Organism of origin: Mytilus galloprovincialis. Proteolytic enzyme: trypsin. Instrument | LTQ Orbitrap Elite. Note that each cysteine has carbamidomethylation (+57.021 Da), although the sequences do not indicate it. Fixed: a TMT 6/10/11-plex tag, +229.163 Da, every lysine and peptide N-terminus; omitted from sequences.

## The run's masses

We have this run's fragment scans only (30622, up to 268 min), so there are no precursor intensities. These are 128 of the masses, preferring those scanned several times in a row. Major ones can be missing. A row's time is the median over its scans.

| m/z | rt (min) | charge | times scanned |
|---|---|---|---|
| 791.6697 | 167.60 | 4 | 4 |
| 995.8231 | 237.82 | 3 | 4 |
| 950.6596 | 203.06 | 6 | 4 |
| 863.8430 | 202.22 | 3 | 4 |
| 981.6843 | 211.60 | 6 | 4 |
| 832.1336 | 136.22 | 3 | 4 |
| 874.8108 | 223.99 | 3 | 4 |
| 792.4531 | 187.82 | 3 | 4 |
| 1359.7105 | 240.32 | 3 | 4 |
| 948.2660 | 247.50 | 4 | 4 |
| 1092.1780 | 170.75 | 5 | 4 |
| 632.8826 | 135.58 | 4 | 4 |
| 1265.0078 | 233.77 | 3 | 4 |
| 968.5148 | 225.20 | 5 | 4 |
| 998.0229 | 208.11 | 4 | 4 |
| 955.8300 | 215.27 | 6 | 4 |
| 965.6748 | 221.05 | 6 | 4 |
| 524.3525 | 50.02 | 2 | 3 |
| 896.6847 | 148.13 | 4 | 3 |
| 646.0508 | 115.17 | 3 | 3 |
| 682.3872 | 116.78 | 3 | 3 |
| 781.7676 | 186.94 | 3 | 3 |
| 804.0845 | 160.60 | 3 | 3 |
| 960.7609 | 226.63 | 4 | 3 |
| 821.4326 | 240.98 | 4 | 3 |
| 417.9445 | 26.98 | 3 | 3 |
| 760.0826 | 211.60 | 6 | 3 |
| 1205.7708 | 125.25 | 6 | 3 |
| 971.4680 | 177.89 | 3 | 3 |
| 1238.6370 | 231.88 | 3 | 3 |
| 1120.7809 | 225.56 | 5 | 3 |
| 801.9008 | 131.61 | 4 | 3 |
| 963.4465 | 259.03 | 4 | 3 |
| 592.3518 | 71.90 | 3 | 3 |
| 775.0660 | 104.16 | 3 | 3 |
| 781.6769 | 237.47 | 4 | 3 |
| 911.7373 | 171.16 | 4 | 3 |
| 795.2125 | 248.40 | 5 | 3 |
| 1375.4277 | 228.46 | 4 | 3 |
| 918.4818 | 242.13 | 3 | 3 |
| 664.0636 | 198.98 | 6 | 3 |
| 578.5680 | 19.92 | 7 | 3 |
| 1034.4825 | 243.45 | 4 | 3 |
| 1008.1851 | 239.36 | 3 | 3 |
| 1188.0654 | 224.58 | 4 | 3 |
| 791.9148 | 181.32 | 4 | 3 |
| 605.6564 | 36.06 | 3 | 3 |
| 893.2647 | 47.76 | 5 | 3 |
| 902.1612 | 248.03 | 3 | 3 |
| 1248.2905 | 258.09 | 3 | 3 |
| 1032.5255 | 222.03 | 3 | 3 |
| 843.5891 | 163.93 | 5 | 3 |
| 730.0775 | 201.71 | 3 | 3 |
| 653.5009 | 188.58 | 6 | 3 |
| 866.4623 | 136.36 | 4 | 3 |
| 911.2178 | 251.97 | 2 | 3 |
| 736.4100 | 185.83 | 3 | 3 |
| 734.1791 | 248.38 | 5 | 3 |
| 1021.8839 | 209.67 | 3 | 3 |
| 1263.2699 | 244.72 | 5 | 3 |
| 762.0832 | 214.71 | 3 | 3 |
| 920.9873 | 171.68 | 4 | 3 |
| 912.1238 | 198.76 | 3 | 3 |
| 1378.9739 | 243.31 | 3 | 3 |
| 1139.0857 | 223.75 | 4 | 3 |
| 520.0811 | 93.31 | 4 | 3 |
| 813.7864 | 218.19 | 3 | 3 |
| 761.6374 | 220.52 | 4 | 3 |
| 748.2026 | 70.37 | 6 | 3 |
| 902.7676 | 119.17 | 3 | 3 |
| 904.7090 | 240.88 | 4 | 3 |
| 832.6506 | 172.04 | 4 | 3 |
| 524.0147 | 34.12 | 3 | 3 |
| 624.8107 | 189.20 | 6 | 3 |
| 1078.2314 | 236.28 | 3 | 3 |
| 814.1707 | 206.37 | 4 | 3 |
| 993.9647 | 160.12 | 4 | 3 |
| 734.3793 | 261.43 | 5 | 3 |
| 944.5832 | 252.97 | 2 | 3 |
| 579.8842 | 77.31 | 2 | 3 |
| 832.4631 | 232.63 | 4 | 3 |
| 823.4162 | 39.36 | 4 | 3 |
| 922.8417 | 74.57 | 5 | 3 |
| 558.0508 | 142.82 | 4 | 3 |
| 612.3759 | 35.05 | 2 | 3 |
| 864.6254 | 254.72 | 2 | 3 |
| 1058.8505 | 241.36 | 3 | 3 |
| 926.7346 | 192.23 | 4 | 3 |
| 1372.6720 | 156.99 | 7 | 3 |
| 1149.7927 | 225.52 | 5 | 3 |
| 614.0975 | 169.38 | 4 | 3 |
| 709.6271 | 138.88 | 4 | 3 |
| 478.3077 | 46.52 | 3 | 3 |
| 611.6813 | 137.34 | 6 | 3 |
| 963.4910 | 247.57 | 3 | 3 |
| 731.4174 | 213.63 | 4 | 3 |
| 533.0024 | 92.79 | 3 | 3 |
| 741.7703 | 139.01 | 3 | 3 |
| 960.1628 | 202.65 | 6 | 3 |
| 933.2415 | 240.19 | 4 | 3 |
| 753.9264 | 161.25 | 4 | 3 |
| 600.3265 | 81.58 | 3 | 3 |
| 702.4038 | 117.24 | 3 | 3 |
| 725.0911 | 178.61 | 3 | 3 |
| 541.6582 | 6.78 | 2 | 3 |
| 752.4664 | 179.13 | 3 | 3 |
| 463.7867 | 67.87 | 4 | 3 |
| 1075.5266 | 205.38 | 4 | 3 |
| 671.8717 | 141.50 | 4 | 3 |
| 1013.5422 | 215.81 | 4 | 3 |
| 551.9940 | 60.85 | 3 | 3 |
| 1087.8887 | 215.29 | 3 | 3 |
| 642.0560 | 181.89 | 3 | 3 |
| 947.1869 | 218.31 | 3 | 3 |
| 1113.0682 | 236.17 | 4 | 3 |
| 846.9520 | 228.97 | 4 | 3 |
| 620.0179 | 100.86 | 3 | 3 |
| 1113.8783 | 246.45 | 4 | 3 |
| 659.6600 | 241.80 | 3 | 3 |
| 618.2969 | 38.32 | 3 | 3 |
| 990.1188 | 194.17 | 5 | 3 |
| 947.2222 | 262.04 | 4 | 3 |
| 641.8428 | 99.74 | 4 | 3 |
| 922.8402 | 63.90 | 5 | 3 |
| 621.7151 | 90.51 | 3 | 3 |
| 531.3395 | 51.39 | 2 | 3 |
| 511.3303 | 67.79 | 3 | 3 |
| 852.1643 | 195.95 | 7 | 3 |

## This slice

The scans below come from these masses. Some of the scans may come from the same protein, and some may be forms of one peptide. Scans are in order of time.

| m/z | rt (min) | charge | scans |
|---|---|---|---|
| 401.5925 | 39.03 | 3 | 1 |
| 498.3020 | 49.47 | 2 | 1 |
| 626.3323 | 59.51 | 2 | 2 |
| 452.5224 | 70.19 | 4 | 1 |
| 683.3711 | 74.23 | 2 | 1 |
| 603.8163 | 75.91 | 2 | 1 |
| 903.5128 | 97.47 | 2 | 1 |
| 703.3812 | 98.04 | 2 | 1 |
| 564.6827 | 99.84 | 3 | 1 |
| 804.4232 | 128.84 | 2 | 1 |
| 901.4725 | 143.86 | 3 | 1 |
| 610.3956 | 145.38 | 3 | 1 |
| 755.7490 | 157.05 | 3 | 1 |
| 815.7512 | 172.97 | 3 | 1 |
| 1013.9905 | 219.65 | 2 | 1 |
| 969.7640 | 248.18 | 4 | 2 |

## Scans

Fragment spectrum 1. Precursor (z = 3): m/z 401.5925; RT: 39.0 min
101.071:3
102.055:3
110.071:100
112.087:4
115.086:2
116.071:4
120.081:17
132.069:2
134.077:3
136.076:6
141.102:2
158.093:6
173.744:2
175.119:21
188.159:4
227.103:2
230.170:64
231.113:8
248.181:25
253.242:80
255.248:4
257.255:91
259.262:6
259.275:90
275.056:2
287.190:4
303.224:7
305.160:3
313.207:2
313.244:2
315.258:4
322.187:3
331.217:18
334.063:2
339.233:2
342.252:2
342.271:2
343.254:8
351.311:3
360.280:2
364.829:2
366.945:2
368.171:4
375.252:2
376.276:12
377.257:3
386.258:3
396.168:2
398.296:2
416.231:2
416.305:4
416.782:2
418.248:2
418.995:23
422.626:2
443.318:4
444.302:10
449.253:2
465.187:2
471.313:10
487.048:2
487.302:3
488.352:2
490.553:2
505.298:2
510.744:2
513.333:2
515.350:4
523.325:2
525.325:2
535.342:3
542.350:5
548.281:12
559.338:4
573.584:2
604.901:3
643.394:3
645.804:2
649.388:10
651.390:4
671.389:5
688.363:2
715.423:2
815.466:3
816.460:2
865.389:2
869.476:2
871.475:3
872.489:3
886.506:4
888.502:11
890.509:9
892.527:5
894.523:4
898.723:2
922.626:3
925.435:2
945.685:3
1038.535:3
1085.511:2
Peak identities: 376.276 is y1, 331.217 is y3++, 287.190 is b1, 471.313 is b3, 542.350 is b4, 671.389 is b5, 515.350 is y2-NH3, 715.423 is y4-NH3, 443.318 is a3, 643.394 is a5, 102.055 is imm E, 112.087 is imm R-NH3, 230.170 is whole tag
Putative peptide: GIAAERK (prob. 45%)

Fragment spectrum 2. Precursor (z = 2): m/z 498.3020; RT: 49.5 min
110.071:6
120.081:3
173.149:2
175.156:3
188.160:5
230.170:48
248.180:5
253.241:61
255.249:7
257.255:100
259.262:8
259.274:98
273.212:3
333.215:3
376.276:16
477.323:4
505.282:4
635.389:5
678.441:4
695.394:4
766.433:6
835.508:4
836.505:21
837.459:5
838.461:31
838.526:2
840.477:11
Peak identities: none
Putative peptide: unknown

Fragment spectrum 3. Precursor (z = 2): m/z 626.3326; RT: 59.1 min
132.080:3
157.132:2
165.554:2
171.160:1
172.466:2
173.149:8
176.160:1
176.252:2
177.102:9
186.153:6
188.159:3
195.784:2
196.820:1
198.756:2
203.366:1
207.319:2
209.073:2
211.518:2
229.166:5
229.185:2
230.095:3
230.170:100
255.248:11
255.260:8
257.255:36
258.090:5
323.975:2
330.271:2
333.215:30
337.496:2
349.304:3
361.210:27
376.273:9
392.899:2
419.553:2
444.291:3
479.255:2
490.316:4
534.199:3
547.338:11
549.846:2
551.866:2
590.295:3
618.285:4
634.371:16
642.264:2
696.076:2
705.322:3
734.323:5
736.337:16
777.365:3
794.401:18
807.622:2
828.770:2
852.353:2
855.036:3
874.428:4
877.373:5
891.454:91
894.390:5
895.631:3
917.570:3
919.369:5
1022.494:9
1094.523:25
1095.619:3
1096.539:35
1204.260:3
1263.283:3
Peak identities: 376.273 is y1, 490.316 is y2, 547.338 is y3, 634.371 is y4, 794.401 is y5, 891.454 is y6, 361.210 is b1, 618.285 is b3, 705.322 is b4, 777.365 is y5-NH3, 874.428 is y6-NH3, 333.215 is a1, 590.295 is a3, 230.170 is whole tag
Putative peptide: MPCSGNK (prob. 99%)

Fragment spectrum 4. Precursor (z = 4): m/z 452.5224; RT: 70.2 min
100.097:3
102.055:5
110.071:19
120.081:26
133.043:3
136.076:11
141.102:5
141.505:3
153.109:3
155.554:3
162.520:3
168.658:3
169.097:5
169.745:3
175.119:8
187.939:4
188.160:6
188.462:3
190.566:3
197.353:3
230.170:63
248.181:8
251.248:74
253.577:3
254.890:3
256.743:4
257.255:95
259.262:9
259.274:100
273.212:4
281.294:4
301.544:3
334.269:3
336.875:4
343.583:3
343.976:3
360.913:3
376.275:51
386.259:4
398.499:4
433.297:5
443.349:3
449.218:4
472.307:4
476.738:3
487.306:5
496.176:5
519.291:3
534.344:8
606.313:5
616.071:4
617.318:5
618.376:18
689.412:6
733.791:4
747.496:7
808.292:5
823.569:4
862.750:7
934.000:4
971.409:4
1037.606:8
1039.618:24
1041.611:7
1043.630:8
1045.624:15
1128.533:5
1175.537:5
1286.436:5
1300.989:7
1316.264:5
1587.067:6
Peak identities: none
Putative peptide: unidentified

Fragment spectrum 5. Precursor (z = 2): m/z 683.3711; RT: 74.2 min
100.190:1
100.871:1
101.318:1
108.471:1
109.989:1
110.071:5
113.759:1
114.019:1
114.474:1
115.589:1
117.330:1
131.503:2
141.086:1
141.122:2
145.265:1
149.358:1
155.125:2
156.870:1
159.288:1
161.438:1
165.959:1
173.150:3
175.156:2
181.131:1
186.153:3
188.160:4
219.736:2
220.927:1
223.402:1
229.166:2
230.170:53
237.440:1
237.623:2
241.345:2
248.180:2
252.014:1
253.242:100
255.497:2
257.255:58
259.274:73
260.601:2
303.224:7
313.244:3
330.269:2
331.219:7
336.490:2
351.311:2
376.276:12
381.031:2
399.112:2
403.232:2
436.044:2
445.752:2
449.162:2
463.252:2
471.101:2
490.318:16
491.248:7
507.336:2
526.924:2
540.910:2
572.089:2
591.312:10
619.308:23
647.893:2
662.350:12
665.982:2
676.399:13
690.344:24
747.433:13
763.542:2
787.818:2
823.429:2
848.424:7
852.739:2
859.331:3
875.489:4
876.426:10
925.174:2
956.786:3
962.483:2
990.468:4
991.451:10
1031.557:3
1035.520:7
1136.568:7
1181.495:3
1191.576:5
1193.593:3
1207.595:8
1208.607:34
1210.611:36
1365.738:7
Peak identities: 376.276 is y1, 490.318 is y2, 676.399 is y3, 747.433 is y4, 875.489 is y5, 1035.520 is y6, 331.219 is b1, 491.248 is b2, 619.308 is b3, 690.344 is b4, 876.426 is b5, 990.468 is b6, 303.224 is a1, 463.252 is a2, 591.312 is a3, 662.350 is a4, 848.424 is a5, 1365.738 is precursor, 230.170 is whole tag
Putative peptide: TCQAWNK (prob. 99%)

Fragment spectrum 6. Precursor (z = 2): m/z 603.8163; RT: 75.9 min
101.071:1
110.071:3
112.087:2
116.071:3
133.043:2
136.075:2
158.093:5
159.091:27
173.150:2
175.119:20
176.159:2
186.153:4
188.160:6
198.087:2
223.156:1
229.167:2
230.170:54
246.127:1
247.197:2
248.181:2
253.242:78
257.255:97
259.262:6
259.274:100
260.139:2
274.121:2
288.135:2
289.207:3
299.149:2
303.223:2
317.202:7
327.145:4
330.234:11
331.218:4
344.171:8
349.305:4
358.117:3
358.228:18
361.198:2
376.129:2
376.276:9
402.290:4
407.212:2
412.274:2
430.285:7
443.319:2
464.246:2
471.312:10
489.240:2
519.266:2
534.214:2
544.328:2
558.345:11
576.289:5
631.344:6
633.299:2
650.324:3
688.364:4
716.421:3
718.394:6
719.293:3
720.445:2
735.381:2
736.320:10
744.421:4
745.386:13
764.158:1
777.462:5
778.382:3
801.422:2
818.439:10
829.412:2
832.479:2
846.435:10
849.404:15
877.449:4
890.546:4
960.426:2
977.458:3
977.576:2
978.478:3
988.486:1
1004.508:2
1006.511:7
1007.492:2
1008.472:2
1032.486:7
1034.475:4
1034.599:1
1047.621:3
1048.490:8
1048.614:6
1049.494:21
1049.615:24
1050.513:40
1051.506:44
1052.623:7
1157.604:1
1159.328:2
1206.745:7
Peak identities: 175.119 is y1, 361.198 is y2, 519.266 is y4, 260.139 is y4++, 576.289 is y5, 736.320 is y6, 849.404 is y7, 358.228 is b1, 471.312 is b2, 631.344 is b3, 688.364 is b4, 745.386 is b5, 846.435 is b6, 158.093 is y1-NH3, 344.171 is y2-NH3, 719.293 is y6-NH3, 829.412 is b6-NH3, 330.234 is a1, 443.319 is a2, 818.439 is a6, 376.129 is internal CGGT, 101.071 is imm Q, 112.087 is imm R-NH3, 133.043 is imm C(cam), 159.091 is imm W, 230.170 is whole tag
Putative peptide: QICGGTWR (prob. 99%)

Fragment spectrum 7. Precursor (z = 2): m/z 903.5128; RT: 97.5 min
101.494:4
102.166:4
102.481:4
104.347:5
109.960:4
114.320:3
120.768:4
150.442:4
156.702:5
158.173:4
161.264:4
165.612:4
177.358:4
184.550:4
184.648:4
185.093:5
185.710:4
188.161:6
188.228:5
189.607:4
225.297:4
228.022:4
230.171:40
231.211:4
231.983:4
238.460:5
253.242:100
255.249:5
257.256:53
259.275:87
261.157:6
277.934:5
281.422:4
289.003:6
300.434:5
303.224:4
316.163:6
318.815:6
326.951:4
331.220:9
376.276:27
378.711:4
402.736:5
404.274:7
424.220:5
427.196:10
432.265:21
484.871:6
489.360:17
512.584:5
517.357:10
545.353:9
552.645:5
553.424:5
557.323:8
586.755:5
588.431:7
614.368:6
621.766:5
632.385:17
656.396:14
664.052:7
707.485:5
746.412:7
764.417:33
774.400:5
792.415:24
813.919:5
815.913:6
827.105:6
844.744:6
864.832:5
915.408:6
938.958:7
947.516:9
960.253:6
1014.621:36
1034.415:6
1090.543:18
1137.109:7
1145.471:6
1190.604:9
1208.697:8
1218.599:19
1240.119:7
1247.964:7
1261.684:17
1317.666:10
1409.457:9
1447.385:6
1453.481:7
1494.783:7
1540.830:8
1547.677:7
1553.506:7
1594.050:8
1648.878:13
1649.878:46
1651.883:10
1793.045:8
Peak identities: 376.276 is y1, 489.360 is y2, 588.431 is y3, 1014.621 is y7, 1261.684 is y9, 331.220 is b1, 432.265 is b2, 545.353 is b3, 632.385 is b4, 792.415 is b5, 1090.543 is b8, 1218.599 is b9, 1317.666 is b10, 614.368 is b4-H2O, 774.400 is b5-H2O, 303.224 is a1, 404.274 is a2, 517.357 is a3, 764.417 is a5, 1190.604 is a9, 427.196 is internal PSNQ, 230.171 is whole tag
Putative peptide: TTLSCPSNQVIK (prob. 99%)

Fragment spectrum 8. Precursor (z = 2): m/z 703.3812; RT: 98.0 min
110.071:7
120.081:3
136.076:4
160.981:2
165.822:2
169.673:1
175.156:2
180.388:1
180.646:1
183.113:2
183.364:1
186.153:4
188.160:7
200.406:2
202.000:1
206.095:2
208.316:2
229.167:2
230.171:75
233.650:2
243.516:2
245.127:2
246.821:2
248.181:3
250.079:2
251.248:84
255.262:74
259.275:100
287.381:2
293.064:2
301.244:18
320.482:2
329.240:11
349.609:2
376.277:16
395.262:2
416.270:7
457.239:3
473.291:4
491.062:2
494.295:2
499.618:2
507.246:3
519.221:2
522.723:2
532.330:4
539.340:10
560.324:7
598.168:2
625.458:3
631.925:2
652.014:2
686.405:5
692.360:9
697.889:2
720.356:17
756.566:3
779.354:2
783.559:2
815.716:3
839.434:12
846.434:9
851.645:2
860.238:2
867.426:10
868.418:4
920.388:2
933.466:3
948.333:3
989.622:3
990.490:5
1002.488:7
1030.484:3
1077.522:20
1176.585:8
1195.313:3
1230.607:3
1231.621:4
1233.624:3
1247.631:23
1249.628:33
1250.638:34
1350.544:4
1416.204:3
Peak identities: 376.277 is y1, 539.340 is y2, 686.405 is y3, 846.434 is y4, 933.466 is y5, 990.490 is y6, 1077.522 is y7, 329.240 is b1, 416.270 is b2, 473.291 is b3, 560.324 is b4, 720.356 is b5, 867.426 is b6, 1030.484 is b7, 301.244 is a1, 532.330 is a4, 692.360 is a5, 1002.488 is a7, 120.081 is imm F, 136.076 is imm Y, 230.171 is whole tag
Putative peptide: VSGSCFYK (prob. 99%)

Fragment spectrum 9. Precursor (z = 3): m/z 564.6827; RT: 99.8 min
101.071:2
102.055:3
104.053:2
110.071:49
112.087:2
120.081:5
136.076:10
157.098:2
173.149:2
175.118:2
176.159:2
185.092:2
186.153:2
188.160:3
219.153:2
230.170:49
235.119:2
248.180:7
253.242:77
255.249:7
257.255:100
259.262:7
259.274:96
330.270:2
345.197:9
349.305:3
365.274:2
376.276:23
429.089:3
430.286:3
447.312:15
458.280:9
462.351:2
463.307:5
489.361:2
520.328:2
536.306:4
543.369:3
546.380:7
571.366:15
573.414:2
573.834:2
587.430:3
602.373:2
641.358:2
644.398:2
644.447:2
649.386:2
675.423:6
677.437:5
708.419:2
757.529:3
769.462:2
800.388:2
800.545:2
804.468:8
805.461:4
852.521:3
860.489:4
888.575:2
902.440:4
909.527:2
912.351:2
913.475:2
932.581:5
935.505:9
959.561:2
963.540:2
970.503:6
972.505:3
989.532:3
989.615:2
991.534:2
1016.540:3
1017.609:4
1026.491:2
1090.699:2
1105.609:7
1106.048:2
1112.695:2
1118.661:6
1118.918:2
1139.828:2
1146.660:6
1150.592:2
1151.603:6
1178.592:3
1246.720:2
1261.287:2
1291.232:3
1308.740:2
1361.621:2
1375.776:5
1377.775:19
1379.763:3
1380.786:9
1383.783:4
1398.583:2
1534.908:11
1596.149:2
Peak identities: 376.276 is y1, 447.312 is y2, 546.380 is y3, 675.423 is y4, 804.468 is y5, 935.505 is y6, 1105.609 is y8, 587.430 is b1, 644.447 is b2, 757.529 is b3, 888.575 is b4, 1017.609 is b5, 1146.660 is b6, 573.834 is b6++, 430.286 is y2-NH3, 989.615 is a5, 1118.661 is a6, 102.055 is imm E, 104.053 is imm M, 230.170 is whole tag
Putative peptide: KGLMEEVAK (prob. 90%)

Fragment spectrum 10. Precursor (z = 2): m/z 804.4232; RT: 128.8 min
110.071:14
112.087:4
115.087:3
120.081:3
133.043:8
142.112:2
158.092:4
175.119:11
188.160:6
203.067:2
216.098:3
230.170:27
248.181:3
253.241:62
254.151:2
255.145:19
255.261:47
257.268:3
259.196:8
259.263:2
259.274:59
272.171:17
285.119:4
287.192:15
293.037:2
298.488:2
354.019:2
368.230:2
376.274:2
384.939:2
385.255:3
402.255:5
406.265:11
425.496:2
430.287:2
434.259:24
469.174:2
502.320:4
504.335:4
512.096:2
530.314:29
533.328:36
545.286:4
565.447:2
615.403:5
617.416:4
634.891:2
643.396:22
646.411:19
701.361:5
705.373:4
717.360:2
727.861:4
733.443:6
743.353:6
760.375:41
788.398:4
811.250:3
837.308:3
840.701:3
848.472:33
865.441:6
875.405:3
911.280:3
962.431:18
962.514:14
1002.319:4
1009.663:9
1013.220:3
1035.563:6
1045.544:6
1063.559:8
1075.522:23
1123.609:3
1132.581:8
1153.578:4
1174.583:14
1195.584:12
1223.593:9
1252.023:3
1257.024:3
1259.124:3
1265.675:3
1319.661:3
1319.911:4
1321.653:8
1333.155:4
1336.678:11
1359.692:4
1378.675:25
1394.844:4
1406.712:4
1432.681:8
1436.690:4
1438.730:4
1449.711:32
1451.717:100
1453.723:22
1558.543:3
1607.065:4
Peak identities: 175.119 is y1, 272.171 is y2, 385.255 is y3, 545.286 is y4, 760.375 is y6, 875.405 is y7, 962.431 is y8, 1075.522 is y9, 1174.583 is y10, 1321.653 is y11, 287.192 is b1, 434.259 is b2, 533.328 is b3, 646.411 is b4, 733.443 is b5, 848.472 is b6, 962.514 is b7, 1063.559 is b8, 1223.593 is b9, 1336.678 is b10, 158.092 is y1-NH3, 255.145 is y2-NH3, 368.230 is y3-NH3, 743.353 is y6-NH3, 1045.544 is b8-H2O, 259.196 is a1, 406.265 is a2, 1035.563 is a8, 112.087 is imm R-NH3, 120.081 is imm F, 133.043 is imm C(cam), 230.170 is whole tag
Putative peptide: GFVLSDNTCIPR (prob. 99%)

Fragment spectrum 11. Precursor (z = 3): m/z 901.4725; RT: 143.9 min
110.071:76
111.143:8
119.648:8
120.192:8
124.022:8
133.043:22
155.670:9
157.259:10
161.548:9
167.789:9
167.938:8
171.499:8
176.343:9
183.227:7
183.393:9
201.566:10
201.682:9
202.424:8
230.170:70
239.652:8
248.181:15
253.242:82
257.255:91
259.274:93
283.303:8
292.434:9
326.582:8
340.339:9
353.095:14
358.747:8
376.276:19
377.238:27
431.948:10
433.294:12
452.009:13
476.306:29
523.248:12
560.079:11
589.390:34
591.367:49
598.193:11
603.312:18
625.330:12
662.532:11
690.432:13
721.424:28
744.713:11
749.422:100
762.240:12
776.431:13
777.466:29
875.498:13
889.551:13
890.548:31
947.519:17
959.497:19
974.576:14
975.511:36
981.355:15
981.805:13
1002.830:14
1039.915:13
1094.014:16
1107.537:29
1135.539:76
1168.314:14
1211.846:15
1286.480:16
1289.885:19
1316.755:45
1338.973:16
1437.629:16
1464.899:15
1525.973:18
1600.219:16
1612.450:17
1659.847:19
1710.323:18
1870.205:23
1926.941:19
Peak identities: 376.276 is y1, 591.367 is y3, 690.432 is y4, 777.466 is y5, 890.548 is y6, 1316.755 is y10, 377.238 is b1, 476.306 is b2, 589.390 is b3, 749.422 is b4, 975.511 is b6, 1135.539 is b7, 721.424 is a4, 947.519 is a6, 110.071 is imm H, 133.043 is imm C(cam), 230.170 is whole tag
Putative peptide: FVLCPECHNPETVLSVSQK (prob. 99%)

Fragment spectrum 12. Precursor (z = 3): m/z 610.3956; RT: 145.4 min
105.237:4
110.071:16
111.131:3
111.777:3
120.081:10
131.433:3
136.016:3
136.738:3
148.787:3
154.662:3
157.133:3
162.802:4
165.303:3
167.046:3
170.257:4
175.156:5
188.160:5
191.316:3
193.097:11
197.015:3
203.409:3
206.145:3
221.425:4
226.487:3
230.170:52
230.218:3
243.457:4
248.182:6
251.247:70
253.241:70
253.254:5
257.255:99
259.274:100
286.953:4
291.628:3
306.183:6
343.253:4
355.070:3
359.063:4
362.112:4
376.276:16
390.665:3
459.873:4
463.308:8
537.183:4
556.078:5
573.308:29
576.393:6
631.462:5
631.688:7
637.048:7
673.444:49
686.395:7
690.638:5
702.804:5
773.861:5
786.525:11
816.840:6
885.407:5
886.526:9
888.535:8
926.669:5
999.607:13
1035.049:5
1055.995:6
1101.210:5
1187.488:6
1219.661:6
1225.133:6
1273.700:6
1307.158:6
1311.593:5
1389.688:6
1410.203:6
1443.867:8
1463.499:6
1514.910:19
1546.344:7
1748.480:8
Peak identities: 376.276 is y1, 463.308 is y2, 576.393 is y3, 673.444 is y4, 786.525 is y5, 343.253 is b1, 573.308 is b3, 686.395 is b4, 230.170 is whole tag
Putative peptide: IDDIKLPLSK (prob. 90%)

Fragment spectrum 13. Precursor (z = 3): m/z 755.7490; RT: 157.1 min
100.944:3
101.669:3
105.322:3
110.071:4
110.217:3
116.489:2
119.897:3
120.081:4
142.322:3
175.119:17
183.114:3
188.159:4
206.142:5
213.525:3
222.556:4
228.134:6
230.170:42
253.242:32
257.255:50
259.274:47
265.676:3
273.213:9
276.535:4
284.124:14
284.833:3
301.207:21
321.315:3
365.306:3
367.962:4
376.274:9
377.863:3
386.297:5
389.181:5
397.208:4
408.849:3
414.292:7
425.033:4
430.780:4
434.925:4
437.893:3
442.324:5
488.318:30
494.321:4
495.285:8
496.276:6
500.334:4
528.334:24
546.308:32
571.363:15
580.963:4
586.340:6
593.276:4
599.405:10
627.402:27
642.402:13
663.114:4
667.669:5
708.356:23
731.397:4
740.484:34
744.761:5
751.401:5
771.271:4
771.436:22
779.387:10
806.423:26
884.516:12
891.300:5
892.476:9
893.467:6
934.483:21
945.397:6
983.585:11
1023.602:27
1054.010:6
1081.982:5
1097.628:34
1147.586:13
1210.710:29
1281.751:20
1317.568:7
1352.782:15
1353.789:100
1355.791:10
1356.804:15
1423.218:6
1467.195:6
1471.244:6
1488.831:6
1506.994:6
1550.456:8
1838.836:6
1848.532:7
Peak identities: 376.274 is y1, 708.356 is y4, 779.387 is y5, 892.476 is y6, 546.308 is b3, 806.423 is b5, 934.483 is b6, 1147.586 is b8, 230.170 is whole tag
Putative peptide: SQTPYQVNLLLAGCDK (prob. 90%)

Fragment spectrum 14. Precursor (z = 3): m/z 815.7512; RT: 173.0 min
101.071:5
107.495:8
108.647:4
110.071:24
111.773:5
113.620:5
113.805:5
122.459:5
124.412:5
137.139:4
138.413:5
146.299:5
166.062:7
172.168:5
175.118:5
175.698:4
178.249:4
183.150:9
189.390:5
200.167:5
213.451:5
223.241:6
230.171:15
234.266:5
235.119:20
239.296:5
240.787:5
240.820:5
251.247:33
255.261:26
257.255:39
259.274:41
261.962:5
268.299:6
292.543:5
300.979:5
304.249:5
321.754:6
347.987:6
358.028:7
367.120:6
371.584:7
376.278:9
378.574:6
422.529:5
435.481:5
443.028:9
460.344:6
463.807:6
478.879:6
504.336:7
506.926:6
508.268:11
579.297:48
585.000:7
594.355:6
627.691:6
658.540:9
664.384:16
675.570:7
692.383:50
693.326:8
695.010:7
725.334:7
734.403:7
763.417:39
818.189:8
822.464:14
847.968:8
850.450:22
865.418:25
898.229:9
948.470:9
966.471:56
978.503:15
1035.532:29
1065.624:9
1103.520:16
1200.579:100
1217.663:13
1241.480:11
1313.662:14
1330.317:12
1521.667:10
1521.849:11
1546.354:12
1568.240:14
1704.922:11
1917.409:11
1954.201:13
Peak identities: 175.118 is y1, 508.268 is y3, 865.418 is y6, 966.471 is y7, 1103.520 is y8, 1200.579 is y9, 1313.662 is y10, 579.297 is b3, 692.383 is b4, 763.417 is b5, 850.450 is b6, 978.503 is b7, 1035.532 is b8, 664.384 is a4, 235.119 is internal PH, 101.071 is imm Q, 110.071 is imm H, 230.171 is whole tag
Putative peptide: EGYIASQGPLPHTLEDFWR (prob. 99%)

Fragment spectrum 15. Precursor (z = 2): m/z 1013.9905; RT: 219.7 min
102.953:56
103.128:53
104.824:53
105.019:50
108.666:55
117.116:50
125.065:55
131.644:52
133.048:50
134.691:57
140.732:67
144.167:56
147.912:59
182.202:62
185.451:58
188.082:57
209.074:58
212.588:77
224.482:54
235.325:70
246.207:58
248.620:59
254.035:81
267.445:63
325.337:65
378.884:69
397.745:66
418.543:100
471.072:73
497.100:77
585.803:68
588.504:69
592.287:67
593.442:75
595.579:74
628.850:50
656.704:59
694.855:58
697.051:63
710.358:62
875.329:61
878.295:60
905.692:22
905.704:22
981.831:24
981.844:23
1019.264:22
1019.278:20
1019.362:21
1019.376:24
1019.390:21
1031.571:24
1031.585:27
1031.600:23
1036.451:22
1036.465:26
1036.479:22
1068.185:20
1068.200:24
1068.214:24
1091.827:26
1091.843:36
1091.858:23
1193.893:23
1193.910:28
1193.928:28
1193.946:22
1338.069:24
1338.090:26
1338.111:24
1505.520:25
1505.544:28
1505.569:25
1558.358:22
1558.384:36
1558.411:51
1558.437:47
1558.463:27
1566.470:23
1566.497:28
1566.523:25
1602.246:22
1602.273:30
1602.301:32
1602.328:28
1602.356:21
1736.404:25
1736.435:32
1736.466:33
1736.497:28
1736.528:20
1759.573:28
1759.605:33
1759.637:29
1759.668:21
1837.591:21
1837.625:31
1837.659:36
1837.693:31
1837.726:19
Peak identities: none
Putative peptide: none found

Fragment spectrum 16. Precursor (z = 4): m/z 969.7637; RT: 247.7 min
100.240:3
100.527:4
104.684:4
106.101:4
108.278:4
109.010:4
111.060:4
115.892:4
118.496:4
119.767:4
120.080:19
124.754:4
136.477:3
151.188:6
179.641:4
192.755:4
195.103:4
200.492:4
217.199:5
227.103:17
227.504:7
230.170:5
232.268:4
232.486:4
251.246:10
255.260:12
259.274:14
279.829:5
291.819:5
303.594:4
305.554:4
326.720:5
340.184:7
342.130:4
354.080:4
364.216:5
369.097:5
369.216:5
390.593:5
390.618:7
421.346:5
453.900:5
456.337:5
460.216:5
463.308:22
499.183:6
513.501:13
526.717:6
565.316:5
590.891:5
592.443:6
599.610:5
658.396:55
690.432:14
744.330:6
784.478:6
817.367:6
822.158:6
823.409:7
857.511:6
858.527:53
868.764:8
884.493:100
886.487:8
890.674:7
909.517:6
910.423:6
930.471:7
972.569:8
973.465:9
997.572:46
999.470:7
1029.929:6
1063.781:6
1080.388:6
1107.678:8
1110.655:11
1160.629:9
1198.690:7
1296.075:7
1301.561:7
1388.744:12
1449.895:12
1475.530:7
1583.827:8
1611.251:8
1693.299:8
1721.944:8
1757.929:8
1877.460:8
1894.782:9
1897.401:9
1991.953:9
Peak identities: 463.308 is y2, 690.432 is y4, 858.527 is y6, 972.569 is y7, 1160.629 is y9, 1388.744 is y11, 456.337 is b2, 658.396 is b4, 884.493 is b6, 997.572 is b7, 1110.655 is b8, 227.103 is internal PE, 340.184 is internal PEI, 342.130 is internal DPE, 120.080 is imm F, 230.170 is whole tag
Putative peptide: LLSDPEILSAFQDPEVSAAFQDISTNPANISK (prob. 90%)

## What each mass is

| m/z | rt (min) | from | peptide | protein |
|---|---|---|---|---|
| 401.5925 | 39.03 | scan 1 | GIAAERK (only a guess) | Structural maintenance of chromosomes protein (A0A8B6FDQ4), if the peptide is right |
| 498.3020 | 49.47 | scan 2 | not assigned | - |
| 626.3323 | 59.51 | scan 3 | MPCSGNK | Zonadhesin (A0A8B6D481) |
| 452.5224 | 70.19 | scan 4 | not assigned | - |
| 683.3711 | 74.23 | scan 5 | TCQAWNK | Zonadhesin (A0A8B6D481) |
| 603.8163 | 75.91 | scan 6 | QICGGTWR | Zonadhesin (A0A8B6D481) |
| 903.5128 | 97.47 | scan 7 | TTLSCPSNQVIK | Zonadhesin (A0A8B6D481) |
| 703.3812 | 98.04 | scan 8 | VSGSCFYK | Zonadhesin (A0A8B6D481) |
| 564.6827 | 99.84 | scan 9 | KGLMEEVAK | Large ribosomal subunit protein eL24 (A0A8B6C757) |
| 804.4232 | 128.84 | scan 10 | GFVLSDNTCIPR | Zonadhesin (A0A8B6D481) |
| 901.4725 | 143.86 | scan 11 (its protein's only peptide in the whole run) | FVLCPECHNPETVLSVSQK | Eukaryotic translation initiation factor 5 (A0A8B6DGB3) (rests on one peptide) |
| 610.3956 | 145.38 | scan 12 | IDDIKLPLSK | Structural maintenance of chromosomes protein (A0A8B6FDQ4) |
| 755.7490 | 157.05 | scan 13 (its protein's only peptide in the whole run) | SQTPYQVNLLLAGCDK | Proteasome subunit beta (A0A8B6CK07) (rests on one peptide) |
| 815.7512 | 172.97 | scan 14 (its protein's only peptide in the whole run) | EGYIASQGPLPHTLEDFWR | protein-tyrosine-phosphatase (A0A8B6H169) (rests on one peptide) |
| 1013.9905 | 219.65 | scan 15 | not assigned | - |
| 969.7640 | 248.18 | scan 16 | LLSDPEILSAFQDPEVSAAFQDISTNPANISK | Suppressor of tumorigenicity protein 13 (A0A8B6DGK3) |

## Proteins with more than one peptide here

- Scans 3, 5, 6, 7, 8 and 10: 6 peptides of Zonadhesin (MGAL_10B036615, A0A8B6D481). These scans cover residues 33-44, 313-320, 619-625, 996-1007, 2092-2098 and 2410-2417 of its 2485 residues.